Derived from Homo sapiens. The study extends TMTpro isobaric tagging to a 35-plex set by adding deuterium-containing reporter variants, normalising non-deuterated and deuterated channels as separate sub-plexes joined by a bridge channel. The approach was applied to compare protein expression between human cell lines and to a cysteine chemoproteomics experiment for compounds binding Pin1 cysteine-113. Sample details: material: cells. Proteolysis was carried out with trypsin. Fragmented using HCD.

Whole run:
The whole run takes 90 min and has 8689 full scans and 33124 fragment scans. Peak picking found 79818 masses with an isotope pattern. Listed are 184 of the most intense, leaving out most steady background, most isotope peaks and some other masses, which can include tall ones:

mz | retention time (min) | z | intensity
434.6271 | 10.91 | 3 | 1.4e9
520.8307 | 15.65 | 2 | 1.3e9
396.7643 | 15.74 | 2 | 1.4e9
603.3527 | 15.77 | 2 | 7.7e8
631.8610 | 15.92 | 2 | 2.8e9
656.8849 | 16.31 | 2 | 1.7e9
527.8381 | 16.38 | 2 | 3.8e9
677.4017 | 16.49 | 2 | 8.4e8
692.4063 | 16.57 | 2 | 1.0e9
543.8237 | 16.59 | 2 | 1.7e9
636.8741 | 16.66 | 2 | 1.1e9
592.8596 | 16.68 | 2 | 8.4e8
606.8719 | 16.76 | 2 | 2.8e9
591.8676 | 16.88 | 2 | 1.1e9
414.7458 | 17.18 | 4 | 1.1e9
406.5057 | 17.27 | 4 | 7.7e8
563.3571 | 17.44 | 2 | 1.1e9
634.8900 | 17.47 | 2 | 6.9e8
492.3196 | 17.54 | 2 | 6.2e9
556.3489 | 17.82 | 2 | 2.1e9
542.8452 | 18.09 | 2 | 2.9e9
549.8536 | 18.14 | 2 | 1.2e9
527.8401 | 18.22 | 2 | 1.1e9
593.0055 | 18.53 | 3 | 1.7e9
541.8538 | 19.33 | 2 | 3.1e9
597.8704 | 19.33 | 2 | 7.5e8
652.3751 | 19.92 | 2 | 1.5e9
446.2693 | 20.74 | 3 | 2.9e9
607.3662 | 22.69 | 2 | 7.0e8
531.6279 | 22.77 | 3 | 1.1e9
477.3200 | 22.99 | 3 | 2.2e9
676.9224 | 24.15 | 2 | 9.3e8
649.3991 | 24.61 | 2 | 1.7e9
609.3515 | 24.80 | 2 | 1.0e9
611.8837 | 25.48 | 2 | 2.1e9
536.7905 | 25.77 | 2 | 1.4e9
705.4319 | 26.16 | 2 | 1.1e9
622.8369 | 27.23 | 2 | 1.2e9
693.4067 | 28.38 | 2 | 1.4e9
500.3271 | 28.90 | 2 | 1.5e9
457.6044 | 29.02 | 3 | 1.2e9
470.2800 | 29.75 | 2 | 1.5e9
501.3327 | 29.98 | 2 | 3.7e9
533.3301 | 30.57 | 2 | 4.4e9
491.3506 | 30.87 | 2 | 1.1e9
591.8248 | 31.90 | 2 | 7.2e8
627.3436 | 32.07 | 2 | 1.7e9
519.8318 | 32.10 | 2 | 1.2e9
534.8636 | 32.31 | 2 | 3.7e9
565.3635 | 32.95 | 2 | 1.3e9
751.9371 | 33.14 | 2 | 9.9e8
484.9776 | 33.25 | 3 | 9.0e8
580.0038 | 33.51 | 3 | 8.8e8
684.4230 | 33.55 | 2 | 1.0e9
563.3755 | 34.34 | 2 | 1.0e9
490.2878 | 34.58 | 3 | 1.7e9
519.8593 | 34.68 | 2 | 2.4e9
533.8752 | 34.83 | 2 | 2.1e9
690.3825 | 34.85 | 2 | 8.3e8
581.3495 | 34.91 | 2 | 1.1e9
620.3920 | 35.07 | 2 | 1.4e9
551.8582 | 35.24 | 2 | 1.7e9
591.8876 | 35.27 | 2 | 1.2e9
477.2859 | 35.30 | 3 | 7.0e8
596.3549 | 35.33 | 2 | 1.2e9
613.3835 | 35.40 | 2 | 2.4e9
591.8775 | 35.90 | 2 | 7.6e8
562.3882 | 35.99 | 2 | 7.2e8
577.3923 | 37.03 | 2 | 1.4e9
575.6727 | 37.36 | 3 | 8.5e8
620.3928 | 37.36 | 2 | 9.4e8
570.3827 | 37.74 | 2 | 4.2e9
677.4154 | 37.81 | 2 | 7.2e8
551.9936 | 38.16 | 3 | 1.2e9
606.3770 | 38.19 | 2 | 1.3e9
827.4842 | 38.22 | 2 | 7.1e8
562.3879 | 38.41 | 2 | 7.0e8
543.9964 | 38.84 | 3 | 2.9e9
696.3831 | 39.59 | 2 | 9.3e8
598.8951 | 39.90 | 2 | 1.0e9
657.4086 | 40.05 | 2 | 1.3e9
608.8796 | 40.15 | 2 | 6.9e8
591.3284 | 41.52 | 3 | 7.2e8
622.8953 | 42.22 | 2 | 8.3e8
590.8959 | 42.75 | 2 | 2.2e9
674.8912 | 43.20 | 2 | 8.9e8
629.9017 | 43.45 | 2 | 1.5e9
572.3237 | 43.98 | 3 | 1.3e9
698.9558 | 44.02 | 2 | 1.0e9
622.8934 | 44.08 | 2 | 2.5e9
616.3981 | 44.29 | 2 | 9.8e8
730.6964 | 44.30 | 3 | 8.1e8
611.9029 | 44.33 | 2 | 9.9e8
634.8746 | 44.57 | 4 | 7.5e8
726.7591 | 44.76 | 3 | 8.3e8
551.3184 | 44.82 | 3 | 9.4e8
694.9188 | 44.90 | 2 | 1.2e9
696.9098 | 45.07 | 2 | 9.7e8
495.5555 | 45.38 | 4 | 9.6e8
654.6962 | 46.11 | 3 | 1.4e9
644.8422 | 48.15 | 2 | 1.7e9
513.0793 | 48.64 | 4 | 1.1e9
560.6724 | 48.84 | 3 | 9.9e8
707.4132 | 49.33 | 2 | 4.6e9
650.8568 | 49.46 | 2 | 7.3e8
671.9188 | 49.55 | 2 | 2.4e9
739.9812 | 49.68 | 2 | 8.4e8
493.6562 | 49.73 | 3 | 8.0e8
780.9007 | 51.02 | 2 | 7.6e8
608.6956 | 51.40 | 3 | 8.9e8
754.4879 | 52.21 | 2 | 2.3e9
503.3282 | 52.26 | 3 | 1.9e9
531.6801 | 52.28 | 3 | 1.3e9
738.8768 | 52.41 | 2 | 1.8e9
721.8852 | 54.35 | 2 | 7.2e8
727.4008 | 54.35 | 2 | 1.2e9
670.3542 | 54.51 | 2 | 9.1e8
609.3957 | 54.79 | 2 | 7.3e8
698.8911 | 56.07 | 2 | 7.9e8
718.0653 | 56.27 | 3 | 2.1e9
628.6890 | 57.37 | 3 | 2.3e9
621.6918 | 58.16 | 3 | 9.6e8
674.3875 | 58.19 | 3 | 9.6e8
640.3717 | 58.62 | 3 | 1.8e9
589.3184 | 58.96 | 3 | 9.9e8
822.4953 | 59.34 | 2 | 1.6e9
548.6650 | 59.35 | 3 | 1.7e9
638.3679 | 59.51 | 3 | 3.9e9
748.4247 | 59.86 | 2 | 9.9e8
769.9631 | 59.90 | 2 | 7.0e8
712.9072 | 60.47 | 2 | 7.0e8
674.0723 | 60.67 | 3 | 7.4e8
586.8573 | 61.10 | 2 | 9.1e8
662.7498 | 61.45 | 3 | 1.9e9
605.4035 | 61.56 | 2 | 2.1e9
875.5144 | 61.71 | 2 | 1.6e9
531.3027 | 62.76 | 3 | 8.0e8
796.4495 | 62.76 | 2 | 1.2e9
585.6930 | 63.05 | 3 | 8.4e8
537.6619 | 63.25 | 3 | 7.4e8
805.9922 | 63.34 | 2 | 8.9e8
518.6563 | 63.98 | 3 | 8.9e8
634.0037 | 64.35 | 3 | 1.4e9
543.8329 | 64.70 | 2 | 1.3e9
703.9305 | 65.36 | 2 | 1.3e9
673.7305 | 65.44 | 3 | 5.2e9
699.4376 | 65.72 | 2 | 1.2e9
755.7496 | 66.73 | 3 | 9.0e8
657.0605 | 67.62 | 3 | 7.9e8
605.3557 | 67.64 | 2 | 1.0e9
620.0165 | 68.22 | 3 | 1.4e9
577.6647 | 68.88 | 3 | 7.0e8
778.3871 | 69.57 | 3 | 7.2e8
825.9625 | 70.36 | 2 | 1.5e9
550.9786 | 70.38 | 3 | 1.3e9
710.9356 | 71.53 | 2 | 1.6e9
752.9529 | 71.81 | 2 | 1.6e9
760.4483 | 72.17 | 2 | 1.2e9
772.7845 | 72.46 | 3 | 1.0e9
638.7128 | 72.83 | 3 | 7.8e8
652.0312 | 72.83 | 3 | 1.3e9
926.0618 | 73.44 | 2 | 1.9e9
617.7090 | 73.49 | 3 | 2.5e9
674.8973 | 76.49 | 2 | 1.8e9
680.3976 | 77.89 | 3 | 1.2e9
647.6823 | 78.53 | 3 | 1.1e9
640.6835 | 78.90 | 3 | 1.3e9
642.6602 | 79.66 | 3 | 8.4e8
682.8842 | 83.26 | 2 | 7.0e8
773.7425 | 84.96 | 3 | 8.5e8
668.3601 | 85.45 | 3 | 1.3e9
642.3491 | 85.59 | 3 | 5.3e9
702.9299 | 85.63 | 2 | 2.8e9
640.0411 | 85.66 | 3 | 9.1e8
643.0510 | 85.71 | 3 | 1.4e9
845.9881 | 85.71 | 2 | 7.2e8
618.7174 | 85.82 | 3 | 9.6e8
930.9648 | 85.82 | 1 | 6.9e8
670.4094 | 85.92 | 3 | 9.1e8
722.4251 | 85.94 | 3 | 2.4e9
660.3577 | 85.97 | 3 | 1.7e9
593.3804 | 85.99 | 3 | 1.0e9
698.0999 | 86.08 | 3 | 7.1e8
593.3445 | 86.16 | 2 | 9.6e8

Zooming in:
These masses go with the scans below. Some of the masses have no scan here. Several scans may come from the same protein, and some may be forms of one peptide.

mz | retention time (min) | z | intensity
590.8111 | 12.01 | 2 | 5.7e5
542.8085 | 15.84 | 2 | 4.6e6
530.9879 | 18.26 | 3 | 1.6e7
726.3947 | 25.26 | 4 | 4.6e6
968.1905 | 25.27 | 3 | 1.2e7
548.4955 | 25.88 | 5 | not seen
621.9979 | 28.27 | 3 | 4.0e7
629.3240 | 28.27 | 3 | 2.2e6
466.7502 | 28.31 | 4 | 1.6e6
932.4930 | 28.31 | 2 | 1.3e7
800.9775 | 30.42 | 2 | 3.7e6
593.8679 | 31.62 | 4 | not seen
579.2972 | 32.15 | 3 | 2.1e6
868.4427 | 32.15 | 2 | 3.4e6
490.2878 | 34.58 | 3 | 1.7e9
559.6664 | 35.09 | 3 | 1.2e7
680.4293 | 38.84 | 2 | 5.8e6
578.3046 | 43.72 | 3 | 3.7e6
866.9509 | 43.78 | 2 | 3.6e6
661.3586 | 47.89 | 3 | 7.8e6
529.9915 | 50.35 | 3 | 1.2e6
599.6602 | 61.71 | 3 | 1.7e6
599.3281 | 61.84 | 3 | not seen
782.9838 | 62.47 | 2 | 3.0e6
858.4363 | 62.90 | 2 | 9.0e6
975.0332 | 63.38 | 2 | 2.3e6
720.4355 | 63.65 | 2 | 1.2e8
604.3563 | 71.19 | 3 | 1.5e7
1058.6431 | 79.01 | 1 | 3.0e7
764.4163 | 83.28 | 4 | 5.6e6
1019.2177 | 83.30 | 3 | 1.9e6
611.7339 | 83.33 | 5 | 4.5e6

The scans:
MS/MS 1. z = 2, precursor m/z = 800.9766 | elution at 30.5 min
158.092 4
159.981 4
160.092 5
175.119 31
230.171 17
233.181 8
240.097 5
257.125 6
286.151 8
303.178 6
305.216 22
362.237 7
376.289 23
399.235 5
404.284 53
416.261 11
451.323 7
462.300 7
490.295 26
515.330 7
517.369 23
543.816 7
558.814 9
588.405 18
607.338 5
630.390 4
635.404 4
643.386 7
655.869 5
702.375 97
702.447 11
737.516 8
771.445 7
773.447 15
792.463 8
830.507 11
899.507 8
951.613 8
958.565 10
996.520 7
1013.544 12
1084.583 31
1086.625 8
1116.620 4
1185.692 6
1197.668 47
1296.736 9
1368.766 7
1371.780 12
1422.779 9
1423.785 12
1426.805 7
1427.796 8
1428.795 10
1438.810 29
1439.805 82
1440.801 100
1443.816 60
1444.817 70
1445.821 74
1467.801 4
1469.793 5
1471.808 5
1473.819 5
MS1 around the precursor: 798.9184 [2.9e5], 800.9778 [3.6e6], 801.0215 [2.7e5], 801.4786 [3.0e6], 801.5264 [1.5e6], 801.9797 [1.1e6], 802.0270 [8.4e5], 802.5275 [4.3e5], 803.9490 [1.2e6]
Identified fragments:
158.09  y(1)-NH3
175.12  y(1)
286.15  y(2)-NH3
303.18  y(2)
305.22  cleaved tag
376.29  a(1)
399.24  y(3)-NH3
404.28  b(1)
416.26  y(3)
515.33  y(4)
517.37  b(2)
588.41  b(3)
643.39  y(5)
702.45  b(4)
771.45  y(6)
792.46  precursor-NH3(2+)
830.51  b(5)
899.51  y(7)
958.57  b(6)
996.52  y(8)-NH3
1013.54  y(8)
1084.58  y(9)
1086.63  b(7)
1185.69  b(8)
1197.67  y(10)
Suggested sequence: [TMTpro]-VIANQQQVLQR [secure]
From: Prostate tumor-overexpressed gene 1 protein (PTOV1, Q86YD1)

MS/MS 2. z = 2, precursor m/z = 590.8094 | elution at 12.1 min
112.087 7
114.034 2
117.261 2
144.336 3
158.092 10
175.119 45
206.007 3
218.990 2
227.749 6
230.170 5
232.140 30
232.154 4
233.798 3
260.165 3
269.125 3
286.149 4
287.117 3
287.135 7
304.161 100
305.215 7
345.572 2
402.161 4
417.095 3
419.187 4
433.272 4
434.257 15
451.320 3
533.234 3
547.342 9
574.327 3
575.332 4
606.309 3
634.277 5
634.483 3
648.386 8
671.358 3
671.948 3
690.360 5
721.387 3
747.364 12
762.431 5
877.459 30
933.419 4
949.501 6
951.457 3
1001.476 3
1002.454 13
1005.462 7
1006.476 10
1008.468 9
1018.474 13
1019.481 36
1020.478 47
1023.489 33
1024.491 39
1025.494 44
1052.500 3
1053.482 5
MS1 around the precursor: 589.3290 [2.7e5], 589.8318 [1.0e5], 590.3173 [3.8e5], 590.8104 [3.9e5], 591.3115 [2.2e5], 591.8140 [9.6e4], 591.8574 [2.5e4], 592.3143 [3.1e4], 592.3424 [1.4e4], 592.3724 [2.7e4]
Identified fragments:
112.09  immonium R-NH3
158.09  y(1)-NH3
175.12  y(1)
286.15  y(2)-H2O
287.14  y(2)-NH3
304.16  y(2)
305.22  cleaved tag
402.16  y(3)-NH3
419.19  y(3)
434.26  b(1)
533.23  y(4)
547.34  b(2)
634.28  y(5)
648.39  b(3)
747.36  y(6)
762.43  b(4)
877.46  b(5)
Suggested sequence: [TMTpro]-ELTNDER [secure]
From: NF-kappa-B-repressing factor (NKRF, O15226)

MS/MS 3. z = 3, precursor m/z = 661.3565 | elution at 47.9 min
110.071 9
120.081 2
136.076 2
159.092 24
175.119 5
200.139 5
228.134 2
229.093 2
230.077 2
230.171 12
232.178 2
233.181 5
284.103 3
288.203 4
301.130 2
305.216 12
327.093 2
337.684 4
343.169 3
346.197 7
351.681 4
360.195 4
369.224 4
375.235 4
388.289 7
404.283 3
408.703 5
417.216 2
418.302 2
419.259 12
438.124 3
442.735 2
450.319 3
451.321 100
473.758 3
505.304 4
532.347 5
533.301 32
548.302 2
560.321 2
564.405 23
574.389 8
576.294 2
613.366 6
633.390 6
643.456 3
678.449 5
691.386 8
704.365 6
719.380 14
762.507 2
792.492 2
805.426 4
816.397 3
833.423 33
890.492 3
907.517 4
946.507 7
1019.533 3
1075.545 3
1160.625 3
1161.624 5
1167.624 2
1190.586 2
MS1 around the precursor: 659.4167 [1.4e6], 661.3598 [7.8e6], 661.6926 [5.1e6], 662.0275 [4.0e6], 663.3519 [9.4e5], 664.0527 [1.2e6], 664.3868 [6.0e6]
Identified fragments:
159.09  immonium W
200.14  int(NI-CO)
228.13  int(NI)
229.09  int(NN)
230.08  int(DN)
301.13  int(NW)
305.22  cleaved tag
419.26  b(1)
451.32  y(1)
505.30  a(2)
533.30  b(2)
564.41  y(2)
678.45  y(3)
691.39  a(3)
719.38  b(3)
792.49  y(4)
805.43  a(4)
816.40  b(4)-NH3
833.42  b(4)
890.49  y(5)-NH3
907.52  y(5)
946.51  b(5)
1019.53  y(6)-NH3
1075.55  b(6)
1190.59  b(7)
Suggested sequence: [TMTpro]-NNWNIEDNNIK[TMTpro] [secure]
From: Copper-transporting ATPase 1 (ATP7A, Q04656)

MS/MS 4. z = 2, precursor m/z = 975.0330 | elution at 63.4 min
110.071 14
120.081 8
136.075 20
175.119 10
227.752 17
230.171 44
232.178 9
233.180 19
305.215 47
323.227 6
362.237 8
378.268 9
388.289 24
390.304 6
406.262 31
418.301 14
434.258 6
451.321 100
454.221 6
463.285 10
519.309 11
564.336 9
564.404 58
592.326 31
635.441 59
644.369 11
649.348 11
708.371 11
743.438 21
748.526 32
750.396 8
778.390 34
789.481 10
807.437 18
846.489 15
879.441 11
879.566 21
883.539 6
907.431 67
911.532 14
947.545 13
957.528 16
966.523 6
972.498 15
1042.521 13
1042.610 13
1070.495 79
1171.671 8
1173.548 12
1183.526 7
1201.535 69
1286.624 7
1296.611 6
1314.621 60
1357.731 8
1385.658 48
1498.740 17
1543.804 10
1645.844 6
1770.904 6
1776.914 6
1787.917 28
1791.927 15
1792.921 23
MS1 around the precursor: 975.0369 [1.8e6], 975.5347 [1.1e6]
Identified fragments:
136.08  immonium Y
305.22  cleaved tag
378.27  a(1)
406.26  b(1)
451.32  y(1)
463.29  b(2)
564.34  a(3)
564.40  y(2)
592.33  b(3)
635.44  y(3)
649.35  b(4)
748.53  y(4)
750.40  a(5)
778.39  b(5)
879.44  a(6)
879.57  y(5)
907.43  b(6)
966.52  precursor-NH3(2+)
1070.50  b(7)
1171.67  y(7)
1173.55  a(8)
1183.53  b(8)-H2O
1201.54  b(8)
1286.62  a(9)
1296.61  b(9)-H2O
1314.62  b(9)
1357.73  y(9)
1385.66  b(10)
1498.74  b(11)
1543.80  y(11)
Suggested sequence: [TMTpro]-TGEGEEYMLALK[TMTpro] [secure]
From: DNA-directed RNA polymerase III subunit RPC7 (POLR3G, O15318)

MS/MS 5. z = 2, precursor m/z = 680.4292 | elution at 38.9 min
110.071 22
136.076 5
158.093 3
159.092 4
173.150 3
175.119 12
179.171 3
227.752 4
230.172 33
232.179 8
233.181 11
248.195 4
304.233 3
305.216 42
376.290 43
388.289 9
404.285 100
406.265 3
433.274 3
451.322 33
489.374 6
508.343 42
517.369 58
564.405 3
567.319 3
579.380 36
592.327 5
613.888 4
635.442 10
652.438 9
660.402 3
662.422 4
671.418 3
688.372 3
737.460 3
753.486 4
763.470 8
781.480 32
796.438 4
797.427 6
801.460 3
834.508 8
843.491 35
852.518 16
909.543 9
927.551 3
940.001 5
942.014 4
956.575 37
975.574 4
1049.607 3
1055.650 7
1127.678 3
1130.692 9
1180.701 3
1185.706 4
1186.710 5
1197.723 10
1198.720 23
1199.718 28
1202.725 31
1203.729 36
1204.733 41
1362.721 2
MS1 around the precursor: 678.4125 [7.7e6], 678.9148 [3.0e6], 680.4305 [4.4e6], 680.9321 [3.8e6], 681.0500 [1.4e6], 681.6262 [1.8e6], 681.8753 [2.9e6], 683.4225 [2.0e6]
Identified fragments:
136.08  immonium Y
305.22  cleaved tag
376.29  a(1)
404.29  b(1)
451.32  y(1)
489.37  a(2)
508.34  y(2)
517.37  b(2)
579.38  y(3)
652.44  a(3)
662.42  b(3)-H2O
753.49  a(4)
763.47  b(4)-H2O
781.48  b(4)
834.51  b(5)-H2O
843.49  y(5)
852.52  b(5)
909.54  b(6)
956.58  y(6)
Suggested sequence: [TMTpro]-VLYTAGK[TMTpro] [secure]
From: Intraflagellar transport protein 80 homolog (IFT80, Q9P2H3)

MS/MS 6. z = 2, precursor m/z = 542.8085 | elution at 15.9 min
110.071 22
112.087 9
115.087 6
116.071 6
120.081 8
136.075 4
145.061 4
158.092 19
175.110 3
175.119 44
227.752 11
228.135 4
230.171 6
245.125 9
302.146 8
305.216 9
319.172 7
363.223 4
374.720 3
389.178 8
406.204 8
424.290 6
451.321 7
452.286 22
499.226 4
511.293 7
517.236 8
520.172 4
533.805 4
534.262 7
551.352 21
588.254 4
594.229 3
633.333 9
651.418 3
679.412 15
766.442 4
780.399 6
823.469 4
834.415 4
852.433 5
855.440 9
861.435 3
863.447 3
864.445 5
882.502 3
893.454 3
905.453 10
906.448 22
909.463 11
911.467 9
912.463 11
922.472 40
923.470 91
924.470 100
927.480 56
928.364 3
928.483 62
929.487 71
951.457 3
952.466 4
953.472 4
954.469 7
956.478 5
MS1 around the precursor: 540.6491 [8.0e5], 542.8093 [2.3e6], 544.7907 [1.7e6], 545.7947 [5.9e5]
Identified fragments:
112.09  immonium R-NH3
120.08  immonium F
158.09  y(1)-NH3
175.12  y(1)
245.13  y(2)-NH3
302.15  y(3)-NH3
305.22  cleaved tag
319.17  y(3)
389.18  y(4)-NH3
406.20  y(4)
424.29  a(1)
452.29  b(1)
517.24  y(5)-NH3
533.81  precursor-H2O(2+)
534.26  y(5)
551.35  b(2)
633.33  y(6)
651.42  a(3)
679.41  b(3)
766.44  b(4)
823.47  b(5)
Suggested sequence: [TMTpro]-FVQSGSR [secure]
From: Multifunctional procollagen lysine hydroxylase and glycosyltransferase LH3 (PLOD3, O60568)

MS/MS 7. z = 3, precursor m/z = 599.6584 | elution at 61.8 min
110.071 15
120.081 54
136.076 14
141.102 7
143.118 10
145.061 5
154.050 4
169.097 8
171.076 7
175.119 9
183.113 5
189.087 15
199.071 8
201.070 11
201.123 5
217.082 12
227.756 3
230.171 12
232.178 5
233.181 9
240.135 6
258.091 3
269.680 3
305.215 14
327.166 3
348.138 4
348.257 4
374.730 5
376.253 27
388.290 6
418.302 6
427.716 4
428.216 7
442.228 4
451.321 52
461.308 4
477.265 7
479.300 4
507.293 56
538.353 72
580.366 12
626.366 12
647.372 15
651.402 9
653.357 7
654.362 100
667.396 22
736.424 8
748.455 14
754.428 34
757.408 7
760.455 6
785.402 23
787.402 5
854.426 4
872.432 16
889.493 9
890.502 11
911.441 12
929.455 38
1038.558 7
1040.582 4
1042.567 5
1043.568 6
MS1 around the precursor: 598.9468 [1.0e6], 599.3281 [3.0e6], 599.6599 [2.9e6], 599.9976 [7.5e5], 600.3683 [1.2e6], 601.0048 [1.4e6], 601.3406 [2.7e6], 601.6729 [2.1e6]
Identified fragments:
120.08  immonium F
145.06  int(SG)
183.11  int(LS-H2O)
189.09  int(SE-CO)
199.07  int(SE-H2O)
201.12  int(LS)
217.08  int(SE)
269.68  y(2)(2+)
305.22  cleaved tag
348.26  a(1)
376.25  b(1)
451.32  y(1)
479.30  a(2)
507.29  b(2)
538.35  y(2)
626.37  a(3)
654.36  b(3)
667.40  y(3)
736.42  y(4)-H2O
754.43  y(4)
757.41  a(4)
785.40  b(4)
854.43  b(5)-H2O
872.43  b(5)
911.44  b(6)-H2O
929.46  b(6)
Suggested sequence: [TMTpro]-AMFMSGLSESK[TMTpro] as its M+1 isotope [secure]
From: Kelch repeat and BTB domain-containing protein 2 (KBTBD2, Q8IY47)

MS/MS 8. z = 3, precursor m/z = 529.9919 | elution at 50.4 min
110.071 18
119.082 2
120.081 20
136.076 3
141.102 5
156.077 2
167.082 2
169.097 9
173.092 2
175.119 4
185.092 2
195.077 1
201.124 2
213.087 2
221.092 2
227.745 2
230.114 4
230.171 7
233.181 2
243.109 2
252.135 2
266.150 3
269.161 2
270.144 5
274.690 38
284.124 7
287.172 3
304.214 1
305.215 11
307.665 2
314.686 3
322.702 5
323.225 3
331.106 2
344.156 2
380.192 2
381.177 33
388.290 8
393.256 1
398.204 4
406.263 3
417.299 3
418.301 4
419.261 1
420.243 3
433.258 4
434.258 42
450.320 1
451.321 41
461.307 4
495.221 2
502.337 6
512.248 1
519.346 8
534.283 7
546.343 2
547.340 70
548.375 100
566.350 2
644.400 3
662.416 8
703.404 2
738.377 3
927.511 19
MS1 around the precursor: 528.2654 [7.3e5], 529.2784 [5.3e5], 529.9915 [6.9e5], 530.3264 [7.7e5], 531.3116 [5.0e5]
Identified fragments:
141.10  int(PA-CO)
169.10  int(PA)
266.15  int(PPA)
274.69  y(2)(2+)
284.12  int(PAD)
305.22  cleaved tag
381.18  int(PPAD)
406.26  a(1)
434.26  b(1)
451.32  y(1)
519.35  a(2)
547.34  b(2)
548.38  y(2)
644.40  b(3)
927.51  b(6)
Suggested sequence: [TMTpro]-EIPPADIPK[TMTpro] [probable]
From: NF-kappa-B-repressing factor (NKRF, O15226)

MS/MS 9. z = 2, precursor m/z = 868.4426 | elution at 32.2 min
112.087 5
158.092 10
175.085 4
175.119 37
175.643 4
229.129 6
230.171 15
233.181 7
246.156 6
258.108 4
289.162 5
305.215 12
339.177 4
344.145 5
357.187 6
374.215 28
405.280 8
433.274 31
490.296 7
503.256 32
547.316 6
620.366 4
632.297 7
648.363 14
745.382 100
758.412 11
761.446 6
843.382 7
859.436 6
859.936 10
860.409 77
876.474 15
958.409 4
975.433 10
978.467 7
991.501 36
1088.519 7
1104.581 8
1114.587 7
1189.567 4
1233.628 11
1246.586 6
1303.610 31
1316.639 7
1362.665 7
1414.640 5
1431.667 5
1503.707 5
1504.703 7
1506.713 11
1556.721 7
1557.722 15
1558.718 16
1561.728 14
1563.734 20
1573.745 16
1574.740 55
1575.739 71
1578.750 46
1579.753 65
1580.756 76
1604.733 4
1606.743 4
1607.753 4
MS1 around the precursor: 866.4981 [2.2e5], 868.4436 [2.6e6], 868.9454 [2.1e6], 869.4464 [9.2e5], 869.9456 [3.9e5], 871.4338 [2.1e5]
Identified fragments:
112.09  immonium R-NH3
158.09  y(1)-NH3
175.12  y(1)
229.13  y(2)-NH3
246.16  y(2)
258.11  int(EQ)
305.22  cleaved tag
344.15  int(LDD)
357.19  y(3)-NH3
374.22  y(3)
405.28  a(1)
433.27  b(1)
490.30  b(2)
503.26  y(4)
547.32  b(3)
620.37  a(4)
632.30  y(5)
648.36  b(4)
745.38  y(6)
761.45  b(5)
843.38  y(7)-NH3
859.44  precursor-H2O(2+)
859.94  precursor-H2O(2+)+i
860.41  y(7)
876.47  b(6)
958.41  y(8)-NH3
975.43  y(8)
991.50  b(7)
1088.52  y(9)
1104.58  b(8)
1189.57  y(10)
1233.63  b(9)
1246.59  y(11)
1303.61  y(12)
1362.67  b(10)
Suggested sequence: [TMTpro]-QGGTLDDLEEQAR [secure]
From: Inhibitor of nuclear factor kappa-B kinase subunit beta (IKBKB, O14920)

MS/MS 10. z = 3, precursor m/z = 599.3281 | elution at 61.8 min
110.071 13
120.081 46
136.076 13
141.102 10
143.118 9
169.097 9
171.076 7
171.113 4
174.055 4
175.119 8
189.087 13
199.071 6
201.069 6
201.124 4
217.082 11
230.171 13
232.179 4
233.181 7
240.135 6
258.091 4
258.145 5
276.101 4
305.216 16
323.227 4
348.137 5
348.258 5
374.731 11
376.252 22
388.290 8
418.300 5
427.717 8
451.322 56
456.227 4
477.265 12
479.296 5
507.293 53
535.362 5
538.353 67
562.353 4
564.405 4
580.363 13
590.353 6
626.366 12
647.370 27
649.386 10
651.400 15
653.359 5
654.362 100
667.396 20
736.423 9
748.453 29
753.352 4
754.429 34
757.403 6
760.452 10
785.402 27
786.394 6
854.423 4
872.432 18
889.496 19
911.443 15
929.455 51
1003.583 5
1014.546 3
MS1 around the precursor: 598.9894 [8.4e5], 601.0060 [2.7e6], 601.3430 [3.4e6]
Identified fragments:
120.08  immonium F
143.12  int(GL-CO)
171.11  int(GL)
189.09  int(SE-CO)
199.07  int(SE-H2O)
201.12  int(LS)
217.08  int(SE)
240.14  int(SGL-H2O)
258.09  int(MSG-H2O)
258.15  int(SGL)
276.10  int(MSG)
305.22  cleaved tag
348.26  a(1)
376.25  b(1)
451.32  y(1)
479.30  a(2)
507.29  b(2)
538.35  y(2)
626.37  a(3)
649.39  y(3)-H2O
654.36  b(3)
667.40  y(3)
736.42  y(4)-H2O
754.43  y(4)
757.40  a(4)
785.40  b(4)
854.42  b(5)-H2O
872.43  b(5)
911.44  b(6)-H2O
929.46  b(6)
Suggested sequence: [TMTpro]-AMFMSGLSESK[TMTpro] [secure]
From: Kelch repeat and BTB domain-containing protein 2 (KBTBD2, Q8IY47)

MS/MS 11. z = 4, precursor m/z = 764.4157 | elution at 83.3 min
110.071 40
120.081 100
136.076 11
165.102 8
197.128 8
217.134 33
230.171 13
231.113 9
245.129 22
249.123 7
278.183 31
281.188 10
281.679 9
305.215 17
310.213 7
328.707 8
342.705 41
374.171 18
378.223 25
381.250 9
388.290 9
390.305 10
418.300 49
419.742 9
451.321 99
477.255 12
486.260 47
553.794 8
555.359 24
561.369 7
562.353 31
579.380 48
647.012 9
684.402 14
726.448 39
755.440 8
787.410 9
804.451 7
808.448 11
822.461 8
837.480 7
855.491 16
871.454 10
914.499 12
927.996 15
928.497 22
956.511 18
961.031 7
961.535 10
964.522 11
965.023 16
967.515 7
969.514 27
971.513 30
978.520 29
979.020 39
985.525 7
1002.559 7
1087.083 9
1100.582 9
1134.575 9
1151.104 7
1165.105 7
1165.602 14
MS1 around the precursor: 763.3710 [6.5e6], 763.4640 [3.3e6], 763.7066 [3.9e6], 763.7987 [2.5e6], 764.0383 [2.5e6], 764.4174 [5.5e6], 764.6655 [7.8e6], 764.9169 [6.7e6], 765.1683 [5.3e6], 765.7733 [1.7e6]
Identified fragments:
110.07  immonium H
120.08  immonium F
136.08  immonium Y
217.13  int(PF-CO)
245.13  int(PF)
278.18  b(2)(2+)
281.68  y(2)-NH3(2+)
305.22  cleaved tag
342.71  b(3)(2+)
374.17  int(PFE)
378.22  b(4)(2+)
390.31  a(1)
418.30  b(1)
419.74  b(5)-H2O(2+)
451.32  y(1)
477.26  b(6)-H2O(2+)
486.26  b(6)(2+)
555.36  b(2)
561.37  y(2)-H2O
562.35  y(2)-NH3
579.38  y(2)
684.40  b(3)
726.45  y(3)
755.44  b(4)
787.41  b(10)(2+)
837.48  y(4)-H2O
855.49  y(4)
871.45  b(12)(2+)
928.00  b(13)(2+)
928.50  b(13)(2+)+i
961.03  y(13)(2+)
961.54  y(13)(2+)+i
969.51  b(14)-H2O(2+)
971.51  b(6)
978.52  b(14)(2+)
979.02  b(14)(2+)+i
985.53  y(5)-NH3
1002.56  y(5)
1100.58  b(16)(2+)
1134.58  b(7)
1165.11  b(17)(2+)
1165.60  b(17)(2+)+i
Suggested sequence: [TMTpro]-LHEATDYPWRPALTPFEFQK[TMTpro] [secure]
From: Laminin subunit gamma-1 (LAMC1, P11047)

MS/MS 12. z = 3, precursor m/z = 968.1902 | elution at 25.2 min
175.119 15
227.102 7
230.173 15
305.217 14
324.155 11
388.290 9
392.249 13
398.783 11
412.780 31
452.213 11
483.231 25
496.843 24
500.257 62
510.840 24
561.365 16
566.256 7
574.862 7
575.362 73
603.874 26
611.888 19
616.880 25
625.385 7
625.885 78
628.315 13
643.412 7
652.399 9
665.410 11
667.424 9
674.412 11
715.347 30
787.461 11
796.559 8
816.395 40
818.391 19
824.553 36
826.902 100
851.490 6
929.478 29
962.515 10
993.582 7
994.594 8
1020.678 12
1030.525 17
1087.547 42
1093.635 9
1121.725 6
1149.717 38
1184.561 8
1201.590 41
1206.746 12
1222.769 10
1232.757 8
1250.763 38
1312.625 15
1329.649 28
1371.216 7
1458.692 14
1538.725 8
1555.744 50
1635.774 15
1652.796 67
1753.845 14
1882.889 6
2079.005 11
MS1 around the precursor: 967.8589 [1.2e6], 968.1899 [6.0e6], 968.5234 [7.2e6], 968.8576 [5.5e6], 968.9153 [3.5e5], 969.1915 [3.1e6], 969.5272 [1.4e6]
Identified fragments:
175.12  y(1)
227.10  int(PE)
305.22  cleaved tag
324.16  int(PPE)
392.25  b(1)
412.78  b(2)(2+)
452.21  int(PPEQ)
483.23  y(4)-NH3
500.26  y(4)
510.84  b(4)(2+)
566.26  int(PPEQN)
575.36  b(5)(2+)
616.88  b(6)-H2O(2+)
625.89  b(6)(2+)
628.32  y(5)
665.41  b(7)-H2O(2+)
674.41  b(7)(2+)
715.35  y(6)
787.46  b(9)(2+)
796.56  a(2)
816.40  y(7)
818.39  y(15)-NH3(2+)
824.55  b(2)
826.90  y(15)(2+)
851.49  b(10)(2+)
929.48  y(8)
962.52  precursor-NH3(3+)
1020.68  b(4)
1030.53  y(9)
1087.55  y(10)
1149.72  b(5)
1184.56  y(11)-NH3
1201.59  y(11)
1222.77  a(6)
1232.76  b(6)-H2O
1250.76  b(6)
1312.63  y(12)-NH3
1329.65  y(12)
1458.69  y(13)
1538.73  y(14)-NH3
1555.74  y(14)
1635.77  y(15)-NH3
1652.80  y(15)
1753.85  y(16)
1882.89  y(17)
2079.01  y(19)
Suggested sequence: [TMTpro]-SK[TMTpro]PVETPPEQNGTLTSQPNNR [secure]
From: Synaptosomal-associated protein 29 (SNAP29, O95721)

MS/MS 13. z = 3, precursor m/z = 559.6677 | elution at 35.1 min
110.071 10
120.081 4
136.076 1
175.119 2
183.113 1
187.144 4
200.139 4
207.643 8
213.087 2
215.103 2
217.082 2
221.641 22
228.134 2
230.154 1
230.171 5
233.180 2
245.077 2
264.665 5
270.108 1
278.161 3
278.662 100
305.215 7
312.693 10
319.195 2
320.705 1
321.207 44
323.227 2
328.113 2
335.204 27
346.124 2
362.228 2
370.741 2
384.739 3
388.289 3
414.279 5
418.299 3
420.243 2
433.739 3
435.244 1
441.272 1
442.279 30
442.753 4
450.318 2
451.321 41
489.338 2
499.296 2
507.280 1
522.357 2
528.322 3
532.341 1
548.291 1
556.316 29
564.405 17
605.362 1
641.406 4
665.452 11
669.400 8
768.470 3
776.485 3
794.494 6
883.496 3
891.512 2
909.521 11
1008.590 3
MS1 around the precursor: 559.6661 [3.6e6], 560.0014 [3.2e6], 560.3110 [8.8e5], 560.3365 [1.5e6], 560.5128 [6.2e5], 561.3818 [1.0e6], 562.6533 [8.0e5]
Identified fragments:
110.07  immonium H
200.14  int(NI-CO)
215.10  int(VD)
217.08  int(DE-CO)
221.64  b(1)(2+)
228.13  int(NI)
245.08  int(DE)
278.66  b(2)(2+)
305.22  cleaved tag
328.11  int(DET-H2O)
335.20  b(3)(2+)
346.12  int(DET)
384.74  b(4)(2+)
414.28  a(1)
433.74  b(5)-NH3(2+)
442.28  b(1)
451.32  y(1)
528.32  a(2)
548.29  b(7)-H2O(2+)
556.32  b(2)
564.41  y(2)
641.41  a(3)
665.45  y(3)
669.40  b(3)
768.47  b(4)
776.49  y(4)-H2O
794.49  y(4)
883.50  b(5)
891.51  y(5)-H2O
909.52  y(5)
1008.59  y(6)
Suggested sequence: [TMTpro]-HNIVDETLK[TMTpro] [secure]
From: Motile sperm domain-containing protein 2 (MOSPD2, Q8NHP6)

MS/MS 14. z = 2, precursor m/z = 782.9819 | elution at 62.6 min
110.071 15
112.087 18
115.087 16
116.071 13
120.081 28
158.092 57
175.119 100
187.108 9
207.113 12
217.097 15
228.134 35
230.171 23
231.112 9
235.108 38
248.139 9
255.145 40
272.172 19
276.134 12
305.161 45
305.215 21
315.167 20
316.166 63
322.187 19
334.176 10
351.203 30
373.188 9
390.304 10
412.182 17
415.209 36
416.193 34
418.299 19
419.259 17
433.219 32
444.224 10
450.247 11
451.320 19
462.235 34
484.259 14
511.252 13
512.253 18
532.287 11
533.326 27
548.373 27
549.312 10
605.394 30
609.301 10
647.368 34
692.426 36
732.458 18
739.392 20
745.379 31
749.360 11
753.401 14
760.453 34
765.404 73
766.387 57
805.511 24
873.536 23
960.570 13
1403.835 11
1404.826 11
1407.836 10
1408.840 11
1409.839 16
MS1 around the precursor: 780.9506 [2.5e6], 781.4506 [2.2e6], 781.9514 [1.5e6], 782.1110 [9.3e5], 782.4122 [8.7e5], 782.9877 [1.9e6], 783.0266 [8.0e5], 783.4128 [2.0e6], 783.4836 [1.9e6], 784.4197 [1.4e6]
Identified fragments:
305.22  cleaved tag
390.30  a(1)
418.30  b(1)
451.32  y(1)
533.33  b(2)
548.37  y(2)
605.39  y(3)
647.37  b(3)
692.43  y(4)
732.46  a(4)
760.45  b(4)
805.51  y(5)
873.54  b(5)
960.57  b(6)
Suggested sequence: [TMTpro]-LDNILSGPK[TMTpro] [secure]
From: DENN domain-containing protein 4C (DENND4C, Q5VZ89)

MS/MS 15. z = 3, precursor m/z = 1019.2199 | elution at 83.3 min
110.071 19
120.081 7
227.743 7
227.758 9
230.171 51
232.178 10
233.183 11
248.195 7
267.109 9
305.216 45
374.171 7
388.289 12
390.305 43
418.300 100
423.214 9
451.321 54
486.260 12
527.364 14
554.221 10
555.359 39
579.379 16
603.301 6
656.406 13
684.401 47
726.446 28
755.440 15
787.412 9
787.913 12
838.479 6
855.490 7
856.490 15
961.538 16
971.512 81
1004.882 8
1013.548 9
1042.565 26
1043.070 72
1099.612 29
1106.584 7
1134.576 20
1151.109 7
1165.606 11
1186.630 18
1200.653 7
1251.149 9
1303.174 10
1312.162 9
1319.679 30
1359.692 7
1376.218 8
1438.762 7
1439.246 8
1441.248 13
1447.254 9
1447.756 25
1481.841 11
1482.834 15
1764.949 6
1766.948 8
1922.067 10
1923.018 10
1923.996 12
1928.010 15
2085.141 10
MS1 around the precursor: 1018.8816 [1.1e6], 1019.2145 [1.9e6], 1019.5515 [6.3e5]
Identified fragments: -
Suggested sequence: not identified

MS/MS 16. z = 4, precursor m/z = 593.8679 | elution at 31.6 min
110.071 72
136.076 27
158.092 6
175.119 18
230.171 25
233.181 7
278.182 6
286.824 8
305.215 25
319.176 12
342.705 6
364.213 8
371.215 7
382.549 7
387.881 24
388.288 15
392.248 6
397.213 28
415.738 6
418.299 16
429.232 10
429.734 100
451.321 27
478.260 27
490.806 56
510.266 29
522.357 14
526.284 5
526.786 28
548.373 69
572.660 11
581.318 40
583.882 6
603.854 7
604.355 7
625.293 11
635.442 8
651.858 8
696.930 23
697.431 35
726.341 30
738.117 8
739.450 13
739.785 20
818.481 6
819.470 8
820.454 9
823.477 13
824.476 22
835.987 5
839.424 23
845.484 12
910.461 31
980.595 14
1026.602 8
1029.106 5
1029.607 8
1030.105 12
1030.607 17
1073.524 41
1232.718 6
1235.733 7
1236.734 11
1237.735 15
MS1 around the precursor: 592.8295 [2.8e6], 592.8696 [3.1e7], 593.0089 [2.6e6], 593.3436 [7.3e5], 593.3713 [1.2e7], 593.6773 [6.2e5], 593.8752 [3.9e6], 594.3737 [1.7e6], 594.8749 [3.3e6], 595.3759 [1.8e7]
Identified fragments:
305.22  cleaved tag
451.32  y(1)
490.81  b(3)(2+)
548.37  y(2)
583.88  y(4)(2+)
603.85  b(5)(2+)
604.36  b(5)(2+)+i
696.93  y(6)(2+)
697.43  y(6)(2+)+i
818.48  y(8)(2+)
Suggested sequence: [TMTpro]-K[TMTpro]QDPEWK[TMTpro]PK[TMTpro] [secure]
From: Coiled-coil domain-containing protein 50 (CCDC50, Q8IVM0)
Looks chimeric with: [TMTpro]-RHEMPPHIYAITDTAYR, 4+, precursor 594.56. Ions: y(1) 175.12, y(4) 510.27, y(5) 625.29, y(6) 726.34, y(7) 839.42, y(8) 910.46, y(9) 1073.52

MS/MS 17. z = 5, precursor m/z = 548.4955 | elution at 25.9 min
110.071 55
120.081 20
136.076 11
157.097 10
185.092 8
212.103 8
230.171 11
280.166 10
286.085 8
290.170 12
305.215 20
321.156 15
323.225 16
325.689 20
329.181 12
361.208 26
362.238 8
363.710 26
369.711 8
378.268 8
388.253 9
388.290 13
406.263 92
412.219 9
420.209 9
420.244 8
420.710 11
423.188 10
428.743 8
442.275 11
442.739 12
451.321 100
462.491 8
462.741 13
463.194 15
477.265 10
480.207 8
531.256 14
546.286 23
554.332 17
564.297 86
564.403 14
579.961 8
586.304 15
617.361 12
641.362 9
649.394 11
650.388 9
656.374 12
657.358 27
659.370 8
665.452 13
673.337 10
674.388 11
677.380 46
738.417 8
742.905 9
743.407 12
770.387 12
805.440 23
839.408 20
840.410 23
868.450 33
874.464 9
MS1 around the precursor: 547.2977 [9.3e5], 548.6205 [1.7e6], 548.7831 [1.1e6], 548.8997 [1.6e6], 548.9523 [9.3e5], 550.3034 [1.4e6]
Identified fragments: -
Suggested sequence: no confident match

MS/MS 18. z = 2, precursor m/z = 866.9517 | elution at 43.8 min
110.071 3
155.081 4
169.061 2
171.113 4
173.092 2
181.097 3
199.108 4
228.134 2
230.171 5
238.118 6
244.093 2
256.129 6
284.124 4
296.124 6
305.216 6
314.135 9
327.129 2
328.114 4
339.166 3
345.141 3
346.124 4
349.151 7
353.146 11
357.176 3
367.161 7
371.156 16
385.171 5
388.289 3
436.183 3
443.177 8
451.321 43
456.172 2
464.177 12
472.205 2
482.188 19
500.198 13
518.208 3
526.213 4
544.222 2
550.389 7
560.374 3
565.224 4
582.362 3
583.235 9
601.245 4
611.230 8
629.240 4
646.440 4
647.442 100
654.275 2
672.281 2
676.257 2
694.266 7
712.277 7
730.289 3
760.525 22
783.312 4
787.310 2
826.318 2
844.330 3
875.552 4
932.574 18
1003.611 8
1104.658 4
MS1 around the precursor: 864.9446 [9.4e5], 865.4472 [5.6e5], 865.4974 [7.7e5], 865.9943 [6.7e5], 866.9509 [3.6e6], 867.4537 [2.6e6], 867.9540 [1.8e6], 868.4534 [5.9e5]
Identified fragments:
155.08  int(GP)
169.06  b(2)-H2O
171.11  int(PT-CO)
173.09  int(TA)
181.10  int(PT-H2O)
199.11  int(PT)
244.09  int(AGD)
256.13  a(3)
284.12  b(3)
296.12  int(PTD-H2O)
305.22  cleaved tag
314.14  int(PTD)
328.11  int(TDE-H2O)
345.14  int(TAGD)
346.12  int(TDE)
357.18  a(4)
367.16  b(4)-H2O
371.16  int(GPTD)
385.17  b(4)
443.18  int(PTDE)
451.32  y(1)
472.21  a(5)
482.19  b(5)-H2O
500.20  b(5)
544.22  int(PTDET)
550.39  y(2)
601.25  a(6)
611.23  b(6)-H2O
629.24  b(6)
647.44  y(3)
712.28  b(7)-H2O
730.29  b(7)
760.53  y(4)
783.31  b(8)-H2O
875.55  y(5)
932.57  y(6)
1003.61  y(7)
1104.66  y(8)
Suggested sequence: [Acetyl]-SGPTDETAGDLPVK[TMTpro] [secure]
From: Protein fantom (RPGRIP1L, Q68CZ1)

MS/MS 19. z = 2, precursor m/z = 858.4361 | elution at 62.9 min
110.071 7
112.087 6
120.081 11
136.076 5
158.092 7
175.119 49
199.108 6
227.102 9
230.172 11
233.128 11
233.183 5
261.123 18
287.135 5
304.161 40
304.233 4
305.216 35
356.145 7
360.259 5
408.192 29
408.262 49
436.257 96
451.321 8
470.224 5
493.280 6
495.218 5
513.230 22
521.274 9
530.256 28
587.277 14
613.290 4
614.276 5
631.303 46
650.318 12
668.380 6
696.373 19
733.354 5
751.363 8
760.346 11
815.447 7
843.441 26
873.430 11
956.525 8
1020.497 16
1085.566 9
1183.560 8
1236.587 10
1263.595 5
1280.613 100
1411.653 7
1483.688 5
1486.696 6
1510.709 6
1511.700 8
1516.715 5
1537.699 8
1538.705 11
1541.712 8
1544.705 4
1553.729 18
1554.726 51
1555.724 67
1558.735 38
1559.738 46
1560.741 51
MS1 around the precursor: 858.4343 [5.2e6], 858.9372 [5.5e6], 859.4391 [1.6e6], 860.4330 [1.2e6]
Identified fragments:
112.09  immonium R-NH3
120.08  immonium F
136.08  immonium Y
158.09  y(1)-NH3
175.12  y(1)
199.11  int(TP)
227.10  int(PE)
233.13  int(PY-CO)
261.12  int(PY)
287.14  y(2)-NH3
304.16  y(2)
305.22  cleaved tag
356.15  int(PEE)
408.19  int(PYF)
408.26  a(1)
436.26  b(1)
513.23  y(4)-NH3
521.27  int(PYFI)
530.26  y(4)
613.29  y(5)-H2O
614.28  y(5)-NH3
631.30  y(5)
650.32  int(PYFIE)
668.38  a(3)
696.37  b(3)
751.36  int(PYFIET)
760.35  y(6)
815.45  a(4)
843.44  b(4)
873.43  y(7)
956.53  b(5)
1020.50  y(8)
1085.57  b(6)
1183.56  y(9)
1263.60  y(10)-NH3
1280.61  y(10)
Suggested sequence: [TMTpro]-MPYFIETPEER [secure]
From: DNA-directed RNA polymerase III subunit RPC7 (POLR3G, O15318)

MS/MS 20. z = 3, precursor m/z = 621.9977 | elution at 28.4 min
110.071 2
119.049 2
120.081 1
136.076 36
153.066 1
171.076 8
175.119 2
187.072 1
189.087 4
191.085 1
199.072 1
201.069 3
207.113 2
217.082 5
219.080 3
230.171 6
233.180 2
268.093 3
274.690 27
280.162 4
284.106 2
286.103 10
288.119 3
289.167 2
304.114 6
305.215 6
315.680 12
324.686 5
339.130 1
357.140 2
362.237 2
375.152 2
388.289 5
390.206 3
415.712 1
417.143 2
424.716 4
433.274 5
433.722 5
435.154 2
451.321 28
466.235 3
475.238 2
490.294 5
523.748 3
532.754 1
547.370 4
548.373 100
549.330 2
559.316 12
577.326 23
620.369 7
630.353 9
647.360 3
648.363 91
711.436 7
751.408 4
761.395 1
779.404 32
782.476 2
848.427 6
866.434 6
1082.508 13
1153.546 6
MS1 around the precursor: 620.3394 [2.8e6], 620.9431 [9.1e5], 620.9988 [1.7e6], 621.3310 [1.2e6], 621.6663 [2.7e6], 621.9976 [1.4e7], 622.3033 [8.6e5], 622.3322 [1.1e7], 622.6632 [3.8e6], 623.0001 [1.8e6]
Identified fragments:
136.08  immonium Y
171.08  int(ST-H2O)
187.07  int(DA)
189.09  int(ST)
191.09  int(MS-CO)
199.07  int(TD-H2O)
201.07  int(MS-H2O)
217.08  int(TD)
219.08  int(MS)
274.69  y(2)(2+)
286.10  int(STD-H2O)
288.12  int(TDA)
304.11  int(STD)
305.22  cleaved tag
362.24  b(1)
375.15  int(STDA)
433.27  b(2)
435.15  int(MSTD)
451.32  y(1)
490.29  b(3)
548.37  y(2)
549.33  a(4)
559.32  b(4)-H2O
577.33  b(4)
620.37  a(5)
630.35  b(5)-H2O
648.36  b(5)
711.44  y(3)
751.41  a(6)
761.40  b(6)-H2O
779.40  b(6)
782.48  y(4)
848.43  b(7)-H2O
866.43  b(7)
1082.51  b(9)
1153.55  b(10)
Suggested sequence: [TMTpro]-GAGSAMSTDAYPK[TMTpro] [secure]
From: Synaptosomal-associated protein 29 (SNAP29, O95721)

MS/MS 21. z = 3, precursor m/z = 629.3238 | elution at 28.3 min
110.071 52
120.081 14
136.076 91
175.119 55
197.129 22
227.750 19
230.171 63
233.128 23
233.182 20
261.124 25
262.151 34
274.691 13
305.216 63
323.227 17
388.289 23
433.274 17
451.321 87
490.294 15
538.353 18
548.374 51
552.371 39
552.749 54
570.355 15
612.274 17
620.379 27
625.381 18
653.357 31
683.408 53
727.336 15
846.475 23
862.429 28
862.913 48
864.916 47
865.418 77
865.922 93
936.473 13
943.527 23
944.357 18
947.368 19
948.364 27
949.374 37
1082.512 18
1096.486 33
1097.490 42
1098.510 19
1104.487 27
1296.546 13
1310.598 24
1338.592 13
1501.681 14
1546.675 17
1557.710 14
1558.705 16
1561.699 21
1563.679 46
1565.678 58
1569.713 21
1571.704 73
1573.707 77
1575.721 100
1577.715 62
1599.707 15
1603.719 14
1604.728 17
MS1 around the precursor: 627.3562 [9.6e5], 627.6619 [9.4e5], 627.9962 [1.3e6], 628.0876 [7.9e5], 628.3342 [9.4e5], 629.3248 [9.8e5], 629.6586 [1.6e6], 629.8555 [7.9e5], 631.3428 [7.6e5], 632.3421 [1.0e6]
Identified fragments:
136.08  immonium Y
274.69  y(2)(2+)
305.22  cleaved tag
433.27  b(2)
451.32  y(1)
490.29  b(3)
548.37  y(2)
1104.49  b(9)
1310.60  a(11)
1338.59  b(11)
Suggested sequence: [TMTpro]-GAGSAMSTDAYPK[TMTpro] and a sodium ion in place of a proton (+21.982 Da), position not fixed by the fragments [outside chance]
From: Synaptosomal-associated protein 29 (SNAP29, O95721), if the peptide is right

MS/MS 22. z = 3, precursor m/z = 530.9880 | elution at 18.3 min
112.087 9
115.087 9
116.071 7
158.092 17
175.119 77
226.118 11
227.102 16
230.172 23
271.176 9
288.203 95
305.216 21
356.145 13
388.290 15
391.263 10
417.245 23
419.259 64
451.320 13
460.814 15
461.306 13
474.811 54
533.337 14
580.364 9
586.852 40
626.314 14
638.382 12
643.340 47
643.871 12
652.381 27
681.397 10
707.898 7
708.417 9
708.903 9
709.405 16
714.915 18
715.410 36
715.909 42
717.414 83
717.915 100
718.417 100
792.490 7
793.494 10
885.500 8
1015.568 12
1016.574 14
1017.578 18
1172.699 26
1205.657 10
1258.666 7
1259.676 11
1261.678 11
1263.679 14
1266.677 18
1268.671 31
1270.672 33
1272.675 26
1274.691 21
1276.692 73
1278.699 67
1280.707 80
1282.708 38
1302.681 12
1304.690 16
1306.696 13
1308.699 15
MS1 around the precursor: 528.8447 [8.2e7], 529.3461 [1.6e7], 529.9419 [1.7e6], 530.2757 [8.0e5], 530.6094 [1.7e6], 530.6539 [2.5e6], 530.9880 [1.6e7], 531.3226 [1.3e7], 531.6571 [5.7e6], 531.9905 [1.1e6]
Identified fragments:
112.09  immonium R-NH3
158.09  y(1)-NH3
175.12  y(1)
271.18  y(2)-NH3
288.20  y(2)
305.22  cleaved tag
356.15  int(PEE)
391.26  a(1)
417.25  y(3)
419.26  b(1)
474.81  b(3)(2+)
586.85  y(7)(2+)
626.31  y(5)-NH3
643.34  y(5)
643.87  b(6)-NH3(2+)
652.38  b(6)(2+)
885.50  int(PK[TMTpro]PEE)
1172.70  y(7)
Suggested sequence: [TMTpro]-NPK[TMTpro]PEELR [probable]
From: Protein PALS1 (PALS1, Q8N3R9)

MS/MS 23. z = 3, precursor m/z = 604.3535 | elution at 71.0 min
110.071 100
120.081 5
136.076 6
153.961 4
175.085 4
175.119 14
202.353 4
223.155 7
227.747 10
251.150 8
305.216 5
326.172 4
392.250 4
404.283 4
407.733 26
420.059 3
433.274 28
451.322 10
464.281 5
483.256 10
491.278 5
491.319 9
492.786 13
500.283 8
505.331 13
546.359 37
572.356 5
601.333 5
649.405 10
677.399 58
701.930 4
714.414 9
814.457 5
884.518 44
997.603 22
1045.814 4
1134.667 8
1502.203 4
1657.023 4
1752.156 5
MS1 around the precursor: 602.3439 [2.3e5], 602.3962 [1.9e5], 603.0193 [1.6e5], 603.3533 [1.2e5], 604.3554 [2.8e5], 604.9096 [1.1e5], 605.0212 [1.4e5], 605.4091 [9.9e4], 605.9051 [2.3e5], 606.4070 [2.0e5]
Identified fragments:
110.07  immonium H
175.12  y(1)
223.16  int(HL-CO)
251.15  int(HL)
305.22  cleaved tag
326.17  int(PVE)
407.73  b(4)(2+)
433.27  b(1)
483.26  y(4)-NH3
492.79  b(6)(2+)
500.28  y(4)
546.36  b(2)
601.33  y(5)
649.41  a(3)
677.40  b(3)
714.41  y(6)
814.46  b(4)
884.52  y(8)
997.60  y(9)
1134.67  y(10)
Suggested sequence: [TMTpro]-QLMHLGLLTPVER [probable]
From: DENN domain-containing protein 4C (DENND4C, Q5VZ89)

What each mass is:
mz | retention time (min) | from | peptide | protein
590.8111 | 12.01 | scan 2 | [TMTpro]-ELTNDER | NKRF
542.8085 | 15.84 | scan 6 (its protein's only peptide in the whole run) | [TMTpro]-FVQSGSR | PLOD3 (rests on one peptide)
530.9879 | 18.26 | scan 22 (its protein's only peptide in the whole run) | [TMTpro]-NPK[TMTpro]PEELR | PALS1 (rests on one peptide)
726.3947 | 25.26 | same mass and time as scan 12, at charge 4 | [TMTpro]-SK[TMTpro]PVETPPEQNGTLTSQPNNR | SNAP29
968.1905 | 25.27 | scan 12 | [TMTpro]-SK[TMTpro]PVETPPEQNGTLTSQPNNR | SNAP29
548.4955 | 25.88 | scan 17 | unassigned | -
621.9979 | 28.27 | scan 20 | [TMTpro]-GAGSAMSTDAYPK[TMTpro] | SNAP29
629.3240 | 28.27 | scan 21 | [TMTpro]-GAGSAMSTDAYPK[TMTpro] plus a sodium ion in place of a proton (+21.982 Da), site not determined (only a guess) | SNAP29, if the peptide is right
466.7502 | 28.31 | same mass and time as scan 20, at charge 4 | [TMTpro]-GAGSAMSTDAYPK[TMTpro] | SNAP29
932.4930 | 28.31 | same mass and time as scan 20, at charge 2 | [TMTpro]-GAGSAMSTDAYPK[TMTpro] | SNAP29
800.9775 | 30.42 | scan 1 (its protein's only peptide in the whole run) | [TMTpro]-VIANQQQVLQR | PTOV1 (rests on one peptide)
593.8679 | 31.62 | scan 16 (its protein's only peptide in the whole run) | [TMTpro]-K[TMTpro]QDPEWK[TMTpro]PK[TMTpro] | CCDC50 (rests on one peptide)
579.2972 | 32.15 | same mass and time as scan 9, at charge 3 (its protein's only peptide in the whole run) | [TMTpro]-QGGTLDDLEEQAR | IKBKB (rests on one peptide)
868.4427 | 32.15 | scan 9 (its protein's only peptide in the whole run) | [TMTpro]-QGGTLDDLEEQAR | IKBKB (rests on one peptide)
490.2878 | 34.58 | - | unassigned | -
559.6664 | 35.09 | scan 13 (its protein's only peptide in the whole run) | [TMTpro]-HNIVDETLK[TMTpro] | MOSPD2 (rests on one peptide)
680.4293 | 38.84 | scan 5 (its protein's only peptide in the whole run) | [TMTpro]-VLYTAGK[TMTpro] | IFT80 (rests on one peptide)
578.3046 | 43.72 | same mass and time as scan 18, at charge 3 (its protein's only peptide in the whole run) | [Acetyl]-SGPTDETAGDLPVK[TMTpro] | RPGRIP1L (rests on one peptide)
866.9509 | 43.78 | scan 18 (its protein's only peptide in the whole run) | [Acetyl]-SGPTDETAGDLPVK[TMTpro] | RPGRIP1L (rests on one peptide)
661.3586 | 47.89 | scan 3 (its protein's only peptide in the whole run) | [TMTpro]-NNWNIEDNNIK[TMTpro] | ATP7A (rests on one peptide)
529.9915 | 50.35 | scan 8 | [TMTpro]-EIPPADIPK[TMTpro] | NKRF
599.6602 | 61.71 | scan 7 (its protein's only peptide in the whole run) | [TMTpro]-AMFMSGLSESK[TMTpro] as its M+1 isotope | KBTBD2 (rests on one peptide)
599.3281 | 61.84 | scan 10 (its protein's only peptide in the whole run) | [TMTpro]-AMFMSGLSESK[TMTpro] | KBTBD2 (rests on one peptide)
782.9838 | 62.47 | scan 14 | [TMTpro]-LDNILSGPK[TMTpro] | DENND4C
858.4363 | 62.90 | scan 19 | [TMTpro]-MPYFIETPEER | POLR3G
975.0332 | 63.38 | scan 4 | [TMTpro]-TGEGEEYMLALK[TMTpro] | POLR3G
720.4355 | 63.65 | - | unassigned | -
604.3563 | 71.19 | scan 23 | [TMTpro]-QLMHLGLLTPVER | DENND4C
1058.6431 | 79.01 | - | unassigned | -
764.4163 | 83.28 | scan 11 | [TMTpro]-LHEATDYPWRPALTPFEFQK[TMTpro] | LAMC1
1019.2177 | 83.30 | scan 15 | unassigned | -
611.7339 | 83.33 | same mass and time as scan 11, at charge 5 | [TMTpro]-LHEATDYPWRPALTPFEFQK[TMTpro] | LAMC1

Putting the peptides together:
- Scans 2 and 8: 2 peptides of NF-kappa-B-repressing factor (NKRF, O15226). These scans cover residues 223-231 and 627-633 of its 690 residues.
- Scans 4 and 19: 2 peptides of DNA-directed RNA polymerase III subunit RPC7 (POLR3G, O15318). These scans cover residues 50-61 and 71-81 of its 223 residues.
- Scans 12 and 20: 2 peptides of Synaptosomal-associated protein 29 (SNAP29, O95721). These scans cover residues 125-145 and 179-191 of its 258 residues. Scan 21 may belong here too.
- Scans 14 and 23: 2 peptides of DENN domain-containing protein 4C (DENND4C, Q5VZ89). These scans cover residues 288-300 and 1350-1358 of its 1909 residues.